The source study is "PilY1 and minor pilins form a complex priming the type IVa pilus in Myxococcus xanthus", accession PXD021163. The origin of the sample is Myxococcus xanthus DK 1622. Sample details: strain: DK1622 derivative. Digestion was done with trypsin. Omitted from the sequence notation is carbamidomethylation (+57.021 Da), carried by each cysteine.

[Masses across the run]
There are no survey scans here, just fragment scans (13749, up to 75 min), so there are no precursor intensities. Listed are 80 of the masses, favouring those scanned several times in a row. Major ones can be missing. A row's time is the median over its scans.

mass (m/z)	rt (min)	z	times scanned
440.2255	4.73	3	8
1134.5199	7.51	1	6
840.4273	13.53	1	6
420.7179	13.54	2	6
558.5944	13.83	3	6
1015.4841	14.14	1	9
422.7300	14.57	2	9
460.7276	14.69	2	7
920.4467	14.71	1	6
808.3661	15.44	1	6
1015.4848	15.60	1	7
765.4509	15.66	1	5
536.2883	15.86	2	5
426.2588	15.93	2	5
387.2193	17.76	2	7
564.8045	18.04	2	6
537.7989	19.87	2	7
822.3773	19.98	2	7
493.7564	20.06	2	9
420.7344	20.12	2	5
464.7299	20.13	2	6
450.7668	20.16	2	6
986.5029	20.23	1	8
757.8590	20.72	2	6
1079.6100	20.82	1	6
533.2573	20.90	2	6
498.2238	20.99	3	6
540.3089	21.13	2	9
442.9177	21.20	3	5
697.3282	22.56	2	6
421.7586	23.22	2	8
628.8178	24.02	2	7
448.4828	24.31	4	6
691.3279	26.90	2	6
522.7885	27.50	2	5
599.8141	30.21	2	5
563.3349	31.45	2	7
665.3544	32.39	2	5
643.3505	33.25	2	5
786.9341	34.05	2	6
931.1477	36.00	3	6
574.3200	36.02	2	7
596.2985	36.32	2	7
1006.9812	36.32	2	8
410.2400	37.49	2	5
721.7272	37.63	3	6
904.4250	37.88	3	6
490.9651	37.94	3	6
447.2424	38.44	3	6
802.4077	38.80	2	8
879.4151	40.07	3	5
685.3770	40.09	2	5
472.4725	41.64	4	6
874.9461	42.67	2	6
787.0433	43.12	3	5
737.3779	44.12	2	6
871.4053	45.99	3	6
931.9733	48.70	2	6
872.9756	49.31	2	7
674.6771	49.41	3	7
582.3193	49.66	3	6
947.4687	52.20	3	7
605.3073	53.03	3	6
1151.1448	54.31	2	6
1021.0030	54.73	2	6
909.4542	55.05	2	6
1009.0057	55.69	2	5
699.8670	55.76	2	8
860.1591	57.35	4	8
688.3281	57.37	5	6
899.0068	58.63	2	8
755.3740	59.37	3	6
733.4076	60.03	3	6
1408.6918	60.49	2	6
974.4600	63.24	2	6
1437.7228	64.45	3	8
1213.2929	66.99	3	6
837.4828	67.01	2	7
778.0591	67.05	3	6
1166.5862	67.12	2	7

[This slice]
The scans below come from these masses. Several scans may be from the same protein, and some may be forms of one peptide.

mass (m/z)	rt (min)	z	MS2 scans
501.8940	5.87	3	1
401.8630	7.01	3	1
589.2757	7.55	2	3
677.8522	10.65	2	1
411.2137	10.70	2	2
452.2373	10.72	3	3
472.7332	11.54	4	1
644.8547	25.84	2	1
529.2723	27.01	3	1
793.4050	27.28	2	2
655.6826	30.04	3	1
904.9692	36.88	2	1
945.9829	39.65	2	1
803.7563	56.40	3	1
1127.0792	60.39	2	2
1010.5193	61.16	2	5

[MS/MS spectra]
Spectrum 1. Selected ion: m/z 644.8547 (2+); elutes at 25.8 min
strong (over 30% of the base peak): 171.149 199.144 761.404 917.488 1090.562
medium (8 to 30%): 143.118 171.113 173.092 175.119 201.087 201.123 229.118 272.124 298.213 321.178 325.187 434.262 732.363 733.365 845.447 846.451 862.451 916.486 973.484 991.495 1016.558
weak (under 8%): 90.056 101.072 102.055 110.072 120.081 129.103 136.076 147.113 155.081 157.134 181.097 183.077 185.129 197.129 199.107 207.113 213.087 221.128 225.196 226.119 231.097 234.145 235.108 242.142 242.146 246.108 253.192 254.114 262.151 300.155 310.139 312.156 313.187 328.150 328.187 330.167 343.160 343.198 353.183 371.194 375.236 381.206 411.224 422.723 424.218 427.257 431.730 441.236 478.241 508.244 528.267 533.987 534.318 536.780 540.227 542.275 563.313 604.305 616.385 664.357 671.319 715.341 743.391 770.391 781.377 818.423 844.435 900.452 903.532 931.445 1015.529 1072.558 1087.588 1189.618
Candidate: VVVETPTELSSK (prob. 99%)
Source protein: Chaperone protein DnaJ (dnaJ, Q1DEA7)
Interpreted peaks: 171.149 [a2+], 199.144 [b2+], 761.404 [y7+], 1090.562 [y10+], 862.451 [y8+], 991.495 [y9+], 229.118 [VE internal], 201.123 [LS internal], 298.213 [b3+], 434.262 [y4+], 171.113 [TP-CO internal], 321.178 [y3+], 973.484 [y9-H2O+], 330.167 [VET internal], 381.206 [y7++], 422.723 [y8-H2O++], 328.150 [ETP internal], 536.780 [y10-H2O++], 441.236 [PTEL internal], 431.730 [y8++], 102.055 [immonium E], 1072.558 [y10-H2O+], 129.103 [y1-H2O+], 427.257 [b4+], 147.113 [y1+], 664.357 [y6+], 312.156 [VET-H2O internal], 328.187 [VVE internal], 199.107 [TP internal], 743.391 [y7-H2O+], 231.097 [ET internal], 844.435 [y8-H2O+], 234.145 [y2+], 300.155 [TPT internal], 528.267 [PTELS internal], 213.087 [ET-H2O internal], 181.097 [TP-H2O internal], 310.139 [ETP-H2O internal]

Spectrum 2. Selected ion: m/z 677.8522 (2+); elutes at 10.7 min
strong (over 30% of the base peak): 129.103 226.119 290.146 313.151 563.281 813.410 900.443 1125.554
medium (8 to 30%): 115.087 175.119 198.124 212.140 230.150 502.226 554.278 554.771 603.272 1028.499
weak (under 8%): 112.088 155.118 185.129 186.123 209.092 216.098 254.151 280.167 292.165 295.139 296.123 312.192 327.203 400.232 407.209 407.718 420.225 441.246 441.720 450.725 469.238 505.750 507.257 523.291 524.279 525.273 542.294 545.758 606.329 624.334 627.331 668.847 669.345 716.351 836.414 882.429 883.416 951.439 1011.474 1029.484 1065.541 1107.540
Candidate: TKPQSPLTPDDR (prob. 99%)
Source protein: Membrane protein (MXAN_4134, Q1D4W4)
Interpreted peaks: 563.281 [y10++], 1125.554 [y10+], 813.410 [y7+], 900.443 [y8+], 226.119 [PQ internal], 290.146 [y2+], 313.151 [PQS internal], 175.119 [y1+], 230.150 [b2+], 502.226 [y4+], 554.771 [y10-NH3++], 198.124 [PQ-CO internal], 1028.499 [y9+], 212.140 [b2-H2O+], 554.278 [y10-H2O++], 603.272 [y5+], 441.720 [y8-H2O++], 882.429 [y8-H2O+], 627.331 [y11++], 1011.474 [y9-NH3+], 407.209 [y7++], 624.334 [PQSPLT internal], 716.351 [y6+], 505.750 [y9-H2O++], 542.294 [b5+], 1107.540 [y10-H2O+], 216.098 [QS internal], 669.345 [p-NH3++], 523.291 [PQSPL internal], 450.725 [y8++], 524.279 [b5-H2O+], 295.139 [PQS-H2O internal], 312.192 [PLT internal], 883.416 [y8-NH3+], 441.246 [KPQS internal], 668.847 [p-H2O++], 112.088 [immonium R-NH3], 327.203 [b3+]

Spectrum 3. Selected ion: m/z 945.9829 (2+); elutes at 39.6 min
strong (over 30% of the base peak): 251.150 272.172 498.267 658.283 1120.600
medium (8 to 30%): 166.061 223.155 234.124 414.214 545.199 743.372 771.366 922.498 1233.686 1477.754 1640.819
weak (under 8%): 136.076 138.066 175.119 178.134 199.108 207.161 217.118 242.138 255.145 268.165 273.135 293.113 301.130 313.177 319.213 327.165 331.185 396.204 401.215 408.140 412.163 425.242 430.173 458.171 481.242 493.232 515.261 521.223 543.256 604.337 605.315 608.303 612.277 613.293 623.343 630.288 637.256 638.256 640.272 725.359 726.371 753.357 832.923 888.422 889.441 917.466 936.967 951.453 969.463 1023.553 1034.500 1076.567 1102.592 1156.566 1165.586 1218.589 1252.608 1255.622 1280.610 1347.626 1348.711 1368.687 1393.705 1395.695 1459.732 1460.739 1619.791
Candidate: IHYEDIPTPVLDPEPR (prob. 99%)
Source protein: succinate dehydrogenase (sdhA, Q1D6J1)
Interpreted peaks: 498.267 [y4+], 1120.600 [y10+], 251.150 [b2+], 658.283 [b5+], 272.172 [y2+], 771.366 [b6+], 1640.819 [y14+], 414.214 [b3+], 1233.686 [y11+], 743.372 [a6+], 223.155 [a2+], 1477.754 [y13+], 922.498 [y8+], 545.199 [HYED internal], 301.130 [HY internal], 1348.711 [y12+], 408.140 [YED internal], 543.256 [b4+], 175.119 [y1+], 640.272 [b5-H2O+], 1393.705 [b12+], 630.288 [a5+], 255.145 [y2-NH3+], 889.441 [y15++], 726.371 [y6+], 613.293 [y5+], 430.173 [HYE internal], 136.076 [immonium Y], 273.135 [HY-CO internal], 623.343 [PTPVLD internal], 1023.553 [y9+], 1102.592 [y10-H2O+], 425.242 [PVLD internal], 969.463 [b8+], 753.357 [b6-H2O+], 521.223 [YEDI internal], 412.163 [HYE-H2O internal], 293.113 [YE internal], 481.242 [y4-NH3+], 1460.739 [y13-NH3+], 396.204 [b3-H2O+], 951.453 [b8-H2O+], 1165.586 [b10+], 1459.732 [y13-H2O+], 199.108 [PT internal], 515.261 [a4+], 401.215 [y3+], 1619.791 [b14+]

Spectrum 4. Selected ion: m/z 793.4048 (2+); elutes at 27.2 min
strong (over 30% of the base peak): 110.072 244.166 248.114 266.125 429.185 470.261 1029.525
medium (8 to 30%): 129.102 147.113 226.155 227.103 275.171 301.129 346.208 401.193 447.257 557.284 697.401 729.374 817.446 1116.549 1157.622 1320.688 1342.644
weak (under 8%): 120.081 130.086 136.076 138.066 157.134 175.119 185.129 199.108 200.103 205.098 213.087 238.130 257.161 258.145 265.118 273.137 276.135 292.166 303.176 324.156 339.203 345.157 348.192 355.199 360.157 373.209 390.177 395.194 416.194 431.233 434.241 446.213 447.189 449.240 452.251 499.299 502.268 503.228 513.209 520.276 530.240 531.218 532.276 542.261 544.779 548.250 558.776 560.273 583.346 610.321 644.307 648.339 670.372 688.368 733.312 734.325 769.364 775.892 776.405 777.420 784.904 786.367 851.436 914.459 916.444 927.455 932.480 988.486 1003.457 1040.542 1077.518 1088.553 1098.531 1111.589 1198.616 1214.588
Candidate: GAHYKPDFSLPEPK (prob. 99%)
Source protein: succinate dehydrogenase (sdhA, Q1D6J1)
Interpreted peaks: 244.166 [y2+], 266.125 [b3+], 1029.525 [y9+], 470.261 [y4+], 110.072 [immonium H], 429.185 [b4+], 248.114 [b3-H2O+], 129.102 [y1-H2O+], 401.193 [a4+], 226.155 [y2-H2O+], 1157.622 [y10+], 301.129 [HY internal], 1116.549 [b10+], 1342.644 [b12+], 1320.688 [y11+], 557.284 [b5+], 147.113 [y1+], 729.374 [y12++], 817.446 [y7+], 227.103 [PE internal], 273.137 [HY-CO internal], 136.076 [immonium Y], 120.081 [immonium F], 292.166 [YK internal], 583.346 [y5+], 355.199 [y3-H2O+], 560.273 [PDFSL internal], 1098.531 [b10-H2O+], 670.372 [y6+], 769.364 [b7+], 914.459 [y8-H2O+], 348.192 [FSL internal], 238.130 [a3+], 1088.553 [a10+], 130.086 [y1-NH3+], 1003.457 [b9+], 199.108 [PE-CO internal], 360.157 [PDF internal], 213.087 [PD internal], 447.189 [PDFS internal], 324.156 [PEP internal], 932.480 [y8+], 373.209 [y3+], 558.776 [b10++], 452.251 [y4-H2O+]

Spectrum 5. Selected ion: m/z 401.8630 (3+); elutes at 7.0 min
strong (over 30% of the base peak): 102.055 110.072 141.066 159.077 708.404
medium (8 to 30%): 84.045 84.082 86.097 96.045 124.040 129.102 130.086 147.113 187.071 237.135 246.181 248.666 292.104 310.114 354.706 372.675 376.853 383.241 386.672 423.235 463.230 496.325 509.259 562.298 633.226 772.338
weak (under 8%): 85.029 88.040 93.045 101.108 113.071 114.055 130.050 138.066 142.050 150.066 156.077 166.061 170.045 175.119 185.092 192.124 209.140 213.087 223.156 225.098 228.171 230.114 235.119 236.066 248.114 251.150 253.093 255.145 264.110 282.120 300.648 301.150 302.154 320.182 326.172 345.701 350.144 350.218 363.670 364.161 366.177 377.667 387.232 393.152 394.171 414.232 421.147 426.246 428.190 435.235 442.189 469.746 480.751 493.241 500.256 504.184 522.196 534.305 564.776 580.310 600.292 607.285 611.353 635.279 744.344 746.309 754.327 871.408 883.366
Candidate: GEGDHPDIHVK (prob. 99%)
Source protein: succinate dehydrogenase (sdhA, Q1D6J1)
Interpreted peaks: 110.072 [immonium H], 159.077 [a2+], 708.404 [y6+], 102.055 [immonium E], 147.113 [y1+], 84.045 [immonium E-H2O], 310.114 [GDH internal], 129.102 [y1-H2O+], 187.071 [b2+], 84.082 [immonium K-NH3], 246.181 [y2+], 130.086 [y1-NH3+], 463.230 [HPDI internal], 509.259 [y9++], 423.235 [y7++], 354.706 [y6++], 562.298 [PDIHV internal], 496.325 [y4+], 383.241 [y3+], 248.666 [y4++], 86.097 [immonium L/I], 237.135 [HV internal], 251.150 [IH internal], 500.256 [y9-H2O++], 350.218 [IHV internal], 611.353 [y5+], 253.093 [DH internal], 213.087 [PD internal], 192.124 [y3++], 564.776 [y10-H2O++], 209.140 [HV-CO internal], 414.232 [y7-H2O++], 228.171 [y2-H2O+], 366.177 [DIH internal], 326.172 [PDI internal], 225.098 [DH-CO internal], 101.108 [immonium K], 235.119 [HP internal], 223.156 [IH-CO internal], 350.144 [DHP internal], 185.092 [PD-CO internal], 480.751 [y8++], 88.040 [immonium D], 345.701 [y6-H2O++]

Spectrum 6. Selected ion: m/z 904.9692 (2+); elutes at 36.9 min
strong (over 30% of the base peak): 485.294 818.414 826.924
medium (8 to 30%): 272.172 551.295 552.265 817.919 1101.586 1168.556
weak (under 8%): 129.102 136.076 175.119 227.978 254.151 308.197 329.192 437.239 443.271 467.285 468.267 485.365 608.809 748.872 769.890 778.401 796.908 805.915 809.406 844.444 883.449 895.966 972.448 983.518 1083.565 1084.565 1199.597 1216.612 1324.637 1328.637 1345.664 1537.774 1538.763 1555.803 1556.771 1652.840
Candidate: GVPPIEDTGVMLDGRPR (prob. 99%)
Source protein: Membrane protein (MXAN_4134, Q1D4W4)
Interpreted peaks: 826.924 [y15++], 485.294 [y4+], 818.414 [y15-NH3++], 551.295 [y10++], 817.919 [b16++], 552.265 [PPIED internal], 1101.586 [y10+], 272.172 [y2+], 778.401 [y14++], 437.239 [PPIE internal], 129.102 [a2+], 608.809 [y11++], 308.197 [PPI internal], 809.406 [b8+], 1538.763 [y14-NH3+], 895.966 [p-H2O++], 1555.803 [y14+], 1537.774 [b15+], 175.119 [y1+], 468.267 [y4-NH3+], 1084.565 [y10-NH3+], 254.151 [b3+], 1324.637 [b13+], 1083.565 [y10-H2O+], 1345.664 [y12+], 1199.597 [y11-NH3+], 1328.637 [y12-NH3+], 1652.840 [y15+], 769.890 [y14-NH3++], 844.444 [y7+], 1216.612 [y11+], 983.518 [y9-NH3+], 467.285 [y4-H2O+]

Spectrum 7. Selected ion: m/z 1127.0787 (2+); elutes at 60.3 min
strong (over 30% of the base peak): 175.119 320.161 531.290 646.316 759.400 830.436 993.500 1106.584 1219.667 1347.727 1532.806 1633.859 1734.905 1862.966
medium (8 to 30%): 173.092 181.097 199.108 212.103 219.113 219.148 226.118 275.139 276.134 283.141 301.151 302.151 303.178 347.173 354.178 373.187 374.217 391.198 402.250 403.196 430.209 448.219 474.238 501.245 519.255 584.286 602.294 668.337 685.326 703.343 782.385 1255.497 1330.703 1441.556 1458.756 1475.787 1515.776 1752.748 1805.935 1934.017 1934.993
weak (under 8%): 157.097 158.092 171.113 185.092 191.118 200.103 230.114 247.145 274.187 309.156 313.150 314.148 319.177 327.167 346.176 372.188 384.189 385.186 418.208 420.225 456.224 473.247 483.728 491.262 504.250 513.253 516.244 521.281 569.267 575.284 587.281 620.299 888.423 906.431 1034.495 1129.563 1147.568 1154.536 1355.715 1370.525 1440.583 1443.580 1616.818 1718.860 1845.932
Candidate: TAFAGATTGQQLLYALDEQVR (prob. 99%)
Source protein: succinate dehydrogenase (sdhA, Q1D6J1)
Interpreted peaks: 993.500 [y8+], 830.436 [y7+], 1532.806 [y13+], 1106.584 [y9+], 1633.859 [y14+], 531.290 [y4+], 1734.905 [y15+], 1219.667 [y10+], 1347.727 [y11+], 646.316 [y5+], 320.161 [b3+], 759.400 [y6+], 175.119 [y1+], 1862.966 [y17+], 173.092 [b2+], 501.245 [b6-H2O+], 430.209 [b5-H2O+], 1475.787 [y12+], 402.250 [y3+], 519.255 [b6+], 1805.935 [y16+], 602.294 [b7-H2O+], 448.219 [b5+], 703.343 [b8-H2O+], 219.113 [AF internal], 302.151 [b3-H2O+], 301.151 [AGAT internal], 373.187 [b4-H2O+], 1515.776 [y13-NH3+], 347.173 [AFAG internal], 276.134 [FAG internal], 1330.703 [y11-NH3+], 391.198 [b4+], 1458.756 [y12-NH3+], 212.103 [GAT-H2O internal], 620.299 [b7+], 274.187 [y2+], 491.262 [a6+], 230.114 [GAT internal], 1147.568 [b12+], 1845.932 [y17-NH3+], 1616.818 [y14-NH3+], 420.225 [a5+], 1034.495 [b11+], 1129.563 [b12-H2O+], 906.431 [b10+], 191.118 [AF-CO internal], 888.423 [b10-H2O+], 158.092 [y1-NH3+], 314.148 [GQQ internal], 200.103 [AGA internal]

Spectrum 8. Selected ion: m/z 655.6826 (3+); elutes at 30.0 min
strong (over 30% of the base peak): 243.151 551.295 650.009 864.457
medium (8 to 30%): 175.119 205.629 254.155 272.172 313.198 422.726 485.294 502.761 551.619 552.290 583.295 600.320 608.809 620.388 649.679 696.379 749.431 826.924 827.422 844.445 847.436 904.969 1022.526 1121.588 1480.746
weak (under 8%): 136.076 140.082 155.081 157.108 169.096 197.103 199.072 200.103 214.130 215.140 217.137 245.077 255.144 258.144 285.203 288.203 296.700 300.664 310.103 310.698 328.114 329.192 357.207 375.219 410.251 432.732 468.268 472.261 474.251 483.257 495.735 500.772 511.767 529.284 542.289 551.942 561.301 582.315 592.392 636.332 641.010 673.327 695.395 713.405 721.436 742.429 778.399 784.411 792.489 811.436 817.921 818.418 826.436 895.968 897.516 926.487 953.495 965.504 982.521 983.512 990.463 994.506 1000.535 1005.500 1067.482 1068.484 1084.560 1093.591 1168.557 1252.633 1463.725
Relative to scan 6, this peptide measures about 156.10 Da heavier. Recurring here: that scan's y1+, y2+, y4+, y7+, y10++, y11++, y14++ and y15++. Moved by the same mass, divided by the ion's charge: scan 6's b3+ to 410.251 (b4+ here), b8+ to 965.504 (b9+ here), b13+ to 1480.746 (b14+ here), b16++ to 895.968 (b17++ here).
Candidate: RGVPPIEDTGVMLDGRPR (prob. 99%)
Source protein: Membrane protein (MXAN_4134, Q1D4W4)
Interpreted peaks: 243.151 [y4++], 551.295 [y10++], 864.457 [b8+], 650.009 [p-NH3+++], 1022.526 [b10+], 827.422 [y7-NH3+], 313.198 [b3+], 1480.746 [b14+], 272.172 [y2+], 620.388 [b6+], 826.924 [y15++], 205.629 [b4++], 904.969 [y17++], 1121.588 [b11+], 485.294 [y4+], 502.761 [b10-H2O++], 254.155 [b5++], 749.431 [b7+], 696.379 [y6-NH3+], 847.436 [b16++], 583.295 [y5-NH3+], 422.726 [y7++], 552.290 [b11-H2O++], 175.119 [y1+], 844.445 [y7+], 649.679 [p-H2O+++], 600.320 [y5+], 608.809 [y11++], 551.619 [y15+++], 713.405 [y6+], 468.268 [y4-NH3+], 157.108 [y1-H2O+], 500.772 [y9++], 826.436 [y7-H2O+], 285.203 [a3+], 258.144 [TGV internal], 983.512 [y9-NH3+], 474.251 [b9-H2O++], 778.399 [y14++], 410.251 [b4+], 357.207 [y6++], 197.103 [b2-NH3+], 592.392 [a6+], 695.395 [y6-H2O+], 472.261 [y8++], 1252.633 [b12+], 300.664 [y5++], 895.968 [b17++], 511.767 [b10++], 375.219 [b7++], 483.257 [b9++], 561.301 [b11++], 818.418 [y15-NH3++], 214.130 [b2+], 1000.535 [y9+], 965.504 [b9+], 926.487 [y8-NH3+], 673.327 [y12++], 582.315 [y5-H2O+], 255.144 [y2-NH3+], 817.921 [y15-H2O++], 245.077 [ED internal], 1084.560 [y10-NH3+], 1463.725 [b14-NH3+], 432.732 [b8++], 1005.500 [b10-NH3+], 721.436 [a7+], 982.521 [y9-H2O+], 542.289 [y10-H2O++], 310.698 [b6++]

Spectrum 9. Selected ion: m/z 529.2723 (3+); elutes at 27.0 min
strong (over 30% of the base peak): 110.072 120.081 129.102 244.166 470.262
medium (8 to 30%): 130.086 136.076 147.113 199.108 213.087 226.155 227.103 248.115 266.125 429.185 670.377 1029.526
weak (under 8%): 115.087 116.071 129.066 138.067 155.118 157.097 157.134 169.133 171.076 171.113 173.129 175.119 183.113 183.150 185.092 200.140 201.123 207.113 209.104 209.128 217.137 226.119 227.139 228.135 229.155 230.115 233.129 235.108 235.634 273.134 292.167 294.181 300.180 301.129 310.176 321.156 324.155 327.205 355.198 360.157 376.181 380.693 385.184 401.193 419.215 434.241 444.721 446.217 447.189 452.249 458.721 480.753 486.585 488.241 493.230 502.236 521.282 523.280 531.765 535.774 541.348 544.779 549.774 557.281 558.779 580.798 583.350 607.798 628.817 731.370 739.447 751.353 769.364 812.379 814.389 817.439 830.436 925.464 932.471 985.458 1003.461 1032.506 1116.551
The same neutral mass as scan 4, in a different charge state and at about the same time. Recurring here: that scan's y1+, y2+, y4+, y5+, y6+, y7+, y8+ and y9+.
Candidate: GAHYKPDFSLPEPK (prob. 99%)
Source protein: succinate dehydrogenase (sdhA, Q1D6J1)
Interpreted peaks: 244.166 [y2+], 129.102 [y1-H2O+], 120.081 [immonium F], 110.072 [immonium H], 470.262 [y4+], 266.125 [b3+], 227.103 [PE internal], 147.113 [y1+], 226.155 [y2-H2O+], 199.108 [PE-CO internal], 429.185 [b4+], 248.115 [b3-H2O+], 670.377 [y6+], 1029.526 [y9+], 130.086 [y1-NH3+], 136.076 [immonium Y], 213.087 [PD internal], 301.129 [HY internal], 185.092 [PD-CO internal], 558.779 [b10++], 486.585 [y12+++], 817.439 [y7+], 355.198 [y3-H2O+], 502.236 [b9++], 1116.551 [b10+], 557.281 [b5+], 493.230 [b9-H2O++], 385.184 [b7++], 173.129 [SL-CO internal], 583.350 [y5+], 401.193 [a4+], 273.134 [HY-CO internal], 183.113 [SL-H2O internal], 1003.461 [b9+], 769.364 [b7+], 376.181 [b7-H2O++], 201.123 [SL internal], 549.774 [b10-H2O++], 292.167 [YK internal], 207.113 [FS-CO internal], 235.634 [y4++], 227.139 [y2-NH3+], 458.721 [b8++], 932.471 [y8+], 235.108 [FS internal], 452.249 [y4-H2O+], 129.066 [b2+], 360.157 [PDF internal], 447.189 [PDFS internal], 985.458 [b9-H2O+], 751.353 [b7-H2O+], 209.104 [AH internal], 324.155 [PEP internal]

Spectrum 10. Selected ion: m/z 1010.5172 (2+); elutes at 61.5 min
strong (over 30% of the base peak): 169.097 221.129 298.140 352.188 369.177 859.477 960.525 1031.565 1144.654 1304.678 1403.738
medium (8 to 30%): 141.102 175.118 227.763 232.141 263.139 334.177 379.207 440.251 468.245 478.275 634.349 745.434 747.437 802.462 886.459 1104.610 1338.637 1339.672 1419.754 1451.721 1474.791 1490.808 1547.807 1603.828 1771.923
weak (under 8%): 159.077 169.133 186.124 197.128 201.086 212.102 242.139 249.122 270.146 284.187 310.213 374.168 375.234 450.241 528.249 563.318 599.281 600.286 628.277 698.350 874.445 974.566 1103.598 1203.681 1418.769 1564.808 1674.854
Candidate: TFPAEAVCLATGGPGIVFGR (prob. 99%)
Source protein: succinate dehydrogenase (sdhA, Q1D6J1)
Interpreted peaks: 1304.678 [y13+], 1031.565 [y11+], 369.177 [PAEA internal], 960.525 [y10+], 298.140 [PAE internal], 859.477 [y9+], 1403.738 [y14+], 221.129 [a2+], 1144.654 [y12+], 169.097 [PA internal], 1474.791 [y15+], 379.207 [y3+], 468.245 [PAEAV internal], 478.275 [y4+], 802.462 [y8+], 745.434 [y7+], 1603.828 [y16+], 1771.923 [y18+], 141.102 [PA-CO internal], 175.118 [y1+], 232.141 [y2+], 886.459 [y18++], 249.122 [b2+], 628.277 [PAEAVC internal], 599.281 [b6-H2O+], 698.350 [b7-H2O+], 1674.854 [y17+], 212.102 [GGP internal], 528.249 [b5-H2O+], 201.086 [AE internal], 159.077 [TG internal]

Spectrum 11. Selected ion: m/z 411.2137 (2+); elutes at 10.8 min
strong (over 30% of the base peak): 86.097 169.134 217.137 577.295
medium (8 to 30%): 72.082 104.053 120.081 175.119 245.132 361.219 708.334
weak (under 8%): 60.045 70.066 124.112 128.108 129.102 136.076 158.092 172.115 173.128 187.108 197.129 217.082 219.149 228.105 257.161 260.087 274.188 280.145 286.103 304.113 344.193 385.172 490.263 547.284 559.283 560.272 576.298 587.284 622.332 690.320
Candidate: LMSESVR (prob. 99%)
Source protein: succinate dehydrogenase (sdhA, Q1D6J1)
Interpreted peaks: 577.295 [y5+], 86.097 [immonium L/I], 217.137 [a2+], 708.334 [y6+], 361.219 [y3+], 175.119 [y1+], 104.053 [immonium M], 72.082 [immonium V], 245.132 [b2+], 690.320 [y6-H2O+], 490.263 [y4+], 344.193 [y3-NH3+], 304.113 [SES internal], 559.283 [y5-H2O+], 257.161 [y2-NH3+], 158.092 [y1-NH3+], 286.103 [SES-H2O internal], 217.082 [SE internal], 187.108 [SV internal], 274.188 [y2+], 280.145 [y5-H2O++], 560.272 [y5-NH3+], 60.045 [immonium S]

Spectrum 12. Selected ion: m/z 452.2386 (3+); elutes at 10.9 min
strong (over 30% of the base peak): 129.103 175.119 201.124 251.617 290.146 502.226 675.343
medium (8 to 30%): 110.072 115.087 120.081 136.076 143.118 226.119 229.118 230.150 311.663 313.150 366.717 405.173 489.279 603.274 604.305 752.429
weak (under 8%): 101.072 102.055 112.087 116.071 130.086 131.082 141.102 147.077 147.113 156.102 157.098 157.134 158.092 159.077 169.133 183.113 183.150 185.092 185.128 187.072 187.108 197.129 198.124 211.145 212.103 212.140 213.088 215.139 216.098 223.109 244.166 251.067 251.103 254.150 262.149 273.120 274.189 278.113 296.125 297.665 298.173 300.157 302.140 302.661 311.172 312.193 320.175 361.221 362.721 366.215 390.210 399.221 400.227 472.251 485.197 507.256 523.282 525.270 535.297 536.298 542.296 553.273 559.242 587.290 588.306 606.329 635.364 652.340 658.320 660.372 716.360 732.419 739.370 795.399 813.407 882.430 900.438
The same neutral mass as scan 2, in a different charge state and at about the same time. Shared peaks include scan 2's b5+, y1+, y2+, y4+, y5+, y6+, y7+ and y8+.
Candidate: TKPQSPLTPDDR (prob. 98%)
Source protein: Membrane protein (MXAN_4134, Q1D4W4)
Interpreted peaks: 290.146 [y2+], 502.226 [y4+], 175.119 [y1+], 251.617 [y4++], 603.274 [y5+], 313.150 [PQS internal], 405.173 [y3+], 311.663 [b6-NH3++], 230.150 [b2+], 752.429 [b7+], 542.296 [b5+], 158.092 [y1-NH3+], 882.430 [y8-H2O+], 795.399 [y7-H2O+], 302.140 [y5++], 101.072 [immonium Q], 212.140 [b2-H2O+], 312.193 [PLT internal], 320.175 [b6++], 716.360 [y6+], 485.197 [y4-NH3+], 813.407 [y7+], 112.087 [immonium R-NH3], 311.172 [b6-H2O++], 525.270 [b5-NH3+], 273.120 [y2-NH3+], 900.438 [y8+], 399.221 [SPLT internal]

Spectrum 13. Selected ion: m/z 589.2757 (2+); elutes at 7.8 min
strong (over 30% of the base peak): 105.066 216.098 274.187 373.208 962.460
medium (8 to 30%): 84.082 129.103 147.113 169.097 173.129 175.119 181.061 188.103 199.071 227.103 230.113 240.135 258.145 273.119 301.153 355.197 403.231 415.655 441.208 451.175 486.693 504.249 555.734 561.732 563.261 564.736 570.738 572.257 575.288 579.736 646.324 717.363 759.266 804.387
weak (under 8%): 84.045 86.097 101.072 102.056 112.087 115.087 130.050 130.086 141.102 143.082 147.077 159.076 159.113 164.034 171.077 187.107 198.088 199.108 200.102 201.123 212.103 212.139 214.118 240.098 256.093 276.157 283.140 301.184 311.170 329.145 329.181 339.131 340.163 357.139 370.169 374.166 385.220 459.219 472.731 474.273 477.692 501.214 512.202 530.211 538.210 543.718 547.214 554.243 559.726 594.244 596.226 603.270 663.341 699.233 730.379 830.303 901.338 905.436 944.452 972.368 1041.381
Candidate: SQGTSAAAMPEK (prob. 90%)
Source protein: succinate dehydrogenase (sdhA, Q1D6J1)
Interpreted peaks: 373.208 [y3+], 216.098 [b2+], 962.460 [y10+], 646.324 [y6+], 804.387 [y8+], 129.103 [y1-H2O+], 199.071 [b2-NH3+], 717.363 [y7+], 147.113 [y1+], 504.249 [y4+], 301.153 [SAAA internal], 575.288 [y5+], 258.145 [y2-H2O+], 273.119 [b3+], 227.103 [PE internal], 230.113 [SAA internal], 355.197 [y3-H2O+], 188.103 [a2+], 84.082 [immonium K-NH3], 198.088 [b2-H2O+], 905.436 [y9+], 143.082 [AA internal], 944.452 [y10-H2O+], 472.731 [y10-H2O++], 84.045 [immonium E-H2O], 276.157 [y2+], 130.086 [y1-NH3+], 159.076 [GT internal], 101.072 [immonium Q], 115.087 [AA-CO internal], 256.093 [b3-NH3+], 199.108 [PE-CO internal], 102.056 [immonium E], 212.103 [SAA-H2O internal], 374.166 [b4+], 214.118 [AAA internal], 603.270 [b7+], 357.139 [b4-NH3+]

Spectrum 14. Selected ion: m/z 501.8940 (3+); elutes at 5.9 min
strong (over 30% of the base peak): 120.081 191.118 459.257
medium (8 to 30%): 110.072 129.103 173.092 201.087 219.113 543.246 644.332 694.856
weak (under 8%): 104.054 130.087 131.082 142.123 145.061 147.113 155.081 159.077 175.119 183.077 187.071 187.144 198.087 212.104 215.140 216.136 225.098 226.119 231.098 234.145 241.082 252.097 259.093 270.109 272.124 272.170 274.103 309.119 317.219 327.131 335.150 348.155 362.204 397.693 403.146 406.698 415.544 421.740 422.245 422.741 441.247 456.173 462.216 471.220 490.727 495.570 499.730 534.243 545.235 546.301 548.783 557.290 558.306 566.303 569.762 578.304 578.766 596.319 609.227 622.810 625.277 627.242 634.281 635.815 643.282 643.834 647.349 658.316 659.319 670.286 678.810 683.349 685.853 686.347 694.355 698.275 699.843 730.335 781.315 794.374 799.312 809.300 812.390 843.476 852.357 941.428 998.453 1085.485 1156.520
Candidate: FAEASGEESHPQSK (prob. 99%)
Source protein: Chaperone protein DnaJ (dnaJ, Q1DEA7)
Interpreted peaks: 120.081 [immonium F], 191.118 [a2+], 459.257 [y4+], 219.113 [b2+], 201.087 [AE internal], 173.092 [y3-NH3++], 110.072 [immonium H], 129.103 [y1-H2O+], 543.246 [y10++], 147.113 [y1+], 234.145 [y2+], 578.766 [y11++], 812.390 [y7+], 683.349 [y6+], 1085.485 [y10+], 499.730 [y9++], 998.453 [y9+], 634.281 [y12-H2O++], 130.087 [y1-NH3+], 226.119 [PQ internal], 187.071 [GE internal], 274.103 [SGE internal], 183.077 [AE-H2O internal], 348.155 [b3+], 159.077 [AS internal], 272.124 [AEA internal], 596.319 [y5+], 941.428 [y8+], 259.093 [EE internal], 534.243 [y10-H2O++], 643.282 [y12++], 145.061 [SG internal], 441.247 [y4-H2O+], 1156.520 [y11+], 462.216 [y8-H2O++], 131.082 [AS-CO internal], 397.693 [y7-H2O++], 362.204 [y3+], 471.220 [y8++], 670.286 [b13-H2O++], 794.374 [y7-H2O+], 578.304 [y5-H2O+], 545.235 [b6-H2O+], 225.098 [SH internal], 678.810 [y13++], 569.762 [y11-H2O++], 241.082 [EE-H2O internal], 216.136 [y2-H2O+], 406.698 [y7++], 490.727 [y9-H2O++], 231.098 [EE-CO internal], 403.146 [SGEE internal]

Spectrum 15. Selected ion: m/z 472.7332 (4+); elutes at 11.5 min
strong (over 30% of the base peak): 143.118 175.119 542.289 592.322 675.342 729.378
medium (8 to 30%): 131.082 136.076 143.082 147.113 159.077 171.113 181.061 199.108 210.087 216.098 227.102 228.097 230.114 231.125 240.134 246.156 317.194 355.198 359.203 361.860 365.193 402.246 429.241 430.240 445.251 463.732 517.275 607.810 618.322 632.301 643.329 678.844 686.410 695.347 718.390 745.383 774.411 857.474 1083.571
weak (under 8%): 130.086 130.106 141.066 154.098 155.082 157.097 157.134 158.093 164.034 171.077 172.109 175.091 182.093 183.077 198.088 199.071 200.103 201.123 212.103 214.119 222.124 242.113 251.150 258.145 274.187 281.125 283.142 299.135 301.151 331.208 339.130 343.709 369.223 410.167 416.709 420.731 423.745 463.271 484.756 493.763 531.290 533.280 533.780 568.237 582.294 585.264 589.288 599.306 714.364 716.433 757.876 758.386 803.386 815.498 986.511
Against scan 13, the neutral mass is about 710.37 Da heavier. Recurring here: that scan's b2+. Shifted by that mass: scan 13's y1+ to 857.474 (y7+ here), y2+ to 986.511 (y8+ here), y3+ to 1083.571 (y9+ here).
Candidate: SQGTSAAAMPEKHFQAAR (prob. 99%)
Source protein: succinate dehydrogenase (sdhA, Q1D6J1)
Interpreted peaks: 542.289 [y9++], 729.378 [y6+], 592.322 [y5+], 175.119 [y1+], 365.193 [y6++], 1083.571 [y9+], 216.098 [b2+], 607.810 [y10++], 678.844 [y12++], 429.241 [y7++], 355.198 [PEK internal], 361.860 [y9+++], 643.329 [y11++], 857.474 [y7+], 230.114 [SAA internal], 445.251 [y4+], 246.156 [y2+], 317.194 [y3+], 199.071 [b2-NH3+], 714.364 [y13++], 493.763 [y8++], 301.151 [SAAA internal], 214.119 [AAA internal], 533.780 [y9-NH3++], 757.876 [y14++], 158.093 [y1-NH3+], 585.264 [b7-H2O+], 986.511 [y8+], 533.280 [y9-H2O++], 484.756 [y8-H2O++], 198.088 [b2-H2O+], 212.103 [SAA-H2O internal], 420.731 [y7-NH3++]
Another precursor seems to contribute: GIVGSTPSAR, 2+, precursor 472.76. Ions: 171.113 [b2+], 430.240 [y4+], 531.290 [y5+], 618.322 [y6+], 675.342 [y7+], 774.411 [y8+]

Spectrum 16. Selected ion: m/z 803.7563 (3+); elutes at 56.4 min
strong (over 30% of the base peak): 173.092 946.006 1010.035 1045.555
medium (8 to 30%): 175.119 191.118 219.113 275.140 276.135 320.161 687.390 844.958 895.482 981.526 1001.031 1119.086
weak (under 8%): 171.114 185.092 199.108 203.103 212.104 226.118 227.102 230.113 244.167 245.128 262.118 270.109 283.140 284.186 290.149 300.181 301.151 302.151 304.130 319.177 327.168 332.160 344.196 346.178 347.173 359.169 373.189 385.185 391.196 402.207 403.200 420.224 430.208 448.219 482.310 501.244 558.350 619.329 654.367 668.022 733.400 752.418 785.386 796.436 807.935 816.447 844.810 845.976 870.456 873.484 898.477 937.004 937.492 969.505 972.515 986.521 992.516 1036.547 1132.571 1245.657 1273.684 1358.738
Relative to scan 7, the neutral mass is about 156.10 Da heavier. Shared peaks include that scan's b2+, b3+, b4+, b5+ and y1+. Shifted by that mass: scan 7's y3+ to 558.350 (y4+ here), y4+ to 687.390 (y5+ here).
Candidate: TAFAGATTGQQLLYALDEQVRR (prob. 99%)
Source protein: succinate dehydrogenase (sdhA, Q1D6J1)
Interpreted peaks: 1010.035 [y18++], 1045.555 [y19++], 946.006 [y16++], 173.092 [b2+], 320.161 [b3+], 895.482 [y15++], 844.958 [y14++], 1119.086 [y20++], 981.526 [y17++], 219.113 [AF internal], 191.118 [AF-CO internal], 687.390 [y5+], 175.119 [y1+], 276.135 [FAG internal], 1001.031 [y18-H2O++], 430.208 [b5-H2O+], 816.447 [y13++], 302.151 [b3-H2O+], 752.418 [y12++], 301.151 [AGAT internal], 1036.547 [y19-H2O++], 391.196 [b4+], 969.505 [y8-NH3+], 1132.571 [y9-NH3+], 785.386 [y6-NH3+], 937.004 [y16-H2O++], 212.104 [GAT-H2O internal], 347.173 [AFAG internal], 448.219 [b5+], 230.113 [GAT internal], 972.515 [y17-H2O++], 501.244 [b6-H2O+], 185.092 [TT-H2O internal], 1245.657 [y10-NH3+], 937.492 [y16-NH3++], 344.196 [y5++], 807.935 [y13-NH3++], 290.149 [AFA internal], 373.189 [b4-H2O+], 420.224 [a5+], 558.350 [y4+], 1358.738 [y11-NH3+], 898.477 [y7-NH3+], 203.103 [TT internal]

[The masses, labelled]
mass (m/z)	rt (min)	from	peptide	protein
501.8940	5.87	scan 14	FAEASGEESHPQSK	dnaJ
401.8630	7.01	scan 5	GEGDHPDIHVK	sdhA
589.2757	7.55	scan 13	SQGTSAAAMPEK	sdhA
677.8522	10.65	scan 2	TKPQSPLTPDDR	Membrane protein (Q1D4W4)
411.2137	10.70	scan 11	LMSESVR	sdhA
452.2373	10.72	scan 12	TKPQSPLTPDDR	Membrane protein (Q1D4W4)
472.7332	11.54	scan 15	SQGTSAAAMPEKHFQAAR	sdhA
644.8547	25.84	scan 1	VVVETPTELSSK	dnaJ
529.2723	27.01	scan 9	GAHYKPDFSLPEPK	sdhA
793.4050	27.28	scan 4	GAHYKPDFSLPEPK	sdhA
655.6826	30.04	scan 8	RGVPPIEDTGVMLDGRPR	Membrane protein (Q1D4W4)
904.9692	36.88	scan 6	GVPPIEDTGVMLDGRPR	Membrane protein (Q1D4W4)
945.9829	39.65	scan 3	IHYEDIPTPVLDPEPR	sdhA
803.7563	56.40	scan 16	TAFAGATTGQQLLYALDEQVRR	sdhA
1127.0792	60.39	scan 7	TAFAGATTGQQLLYALDEQVR	sdhA
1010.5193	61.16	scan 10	TFPAEAVCLATGGPGIVFGR	sdhA

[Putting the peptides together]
- Scans 1 and 14: 2 peptides of Chaperone protein DnaJ (dnaJ, Q1DEA7). These scans cover residues 332-343 and 351-364 of its 375 residues.
- Scans 2, 6, 8 and 12: 3 peptides of Membrane protein (MXAN_4134, Q1D4W4). These scans cover residues 232-243 and 248-265 of its 532 residues.
- Scans 3, 4, 5, 7, 9, 10, 11, 13, 15 and 16: 9 peptides of succinate dehydrogenase (sdhA, Q1D6J1). These scans cover residues 59-69, 126-147, 188-207, 250-256, 441-458, 559-572 and 608-623 of its 626 residues.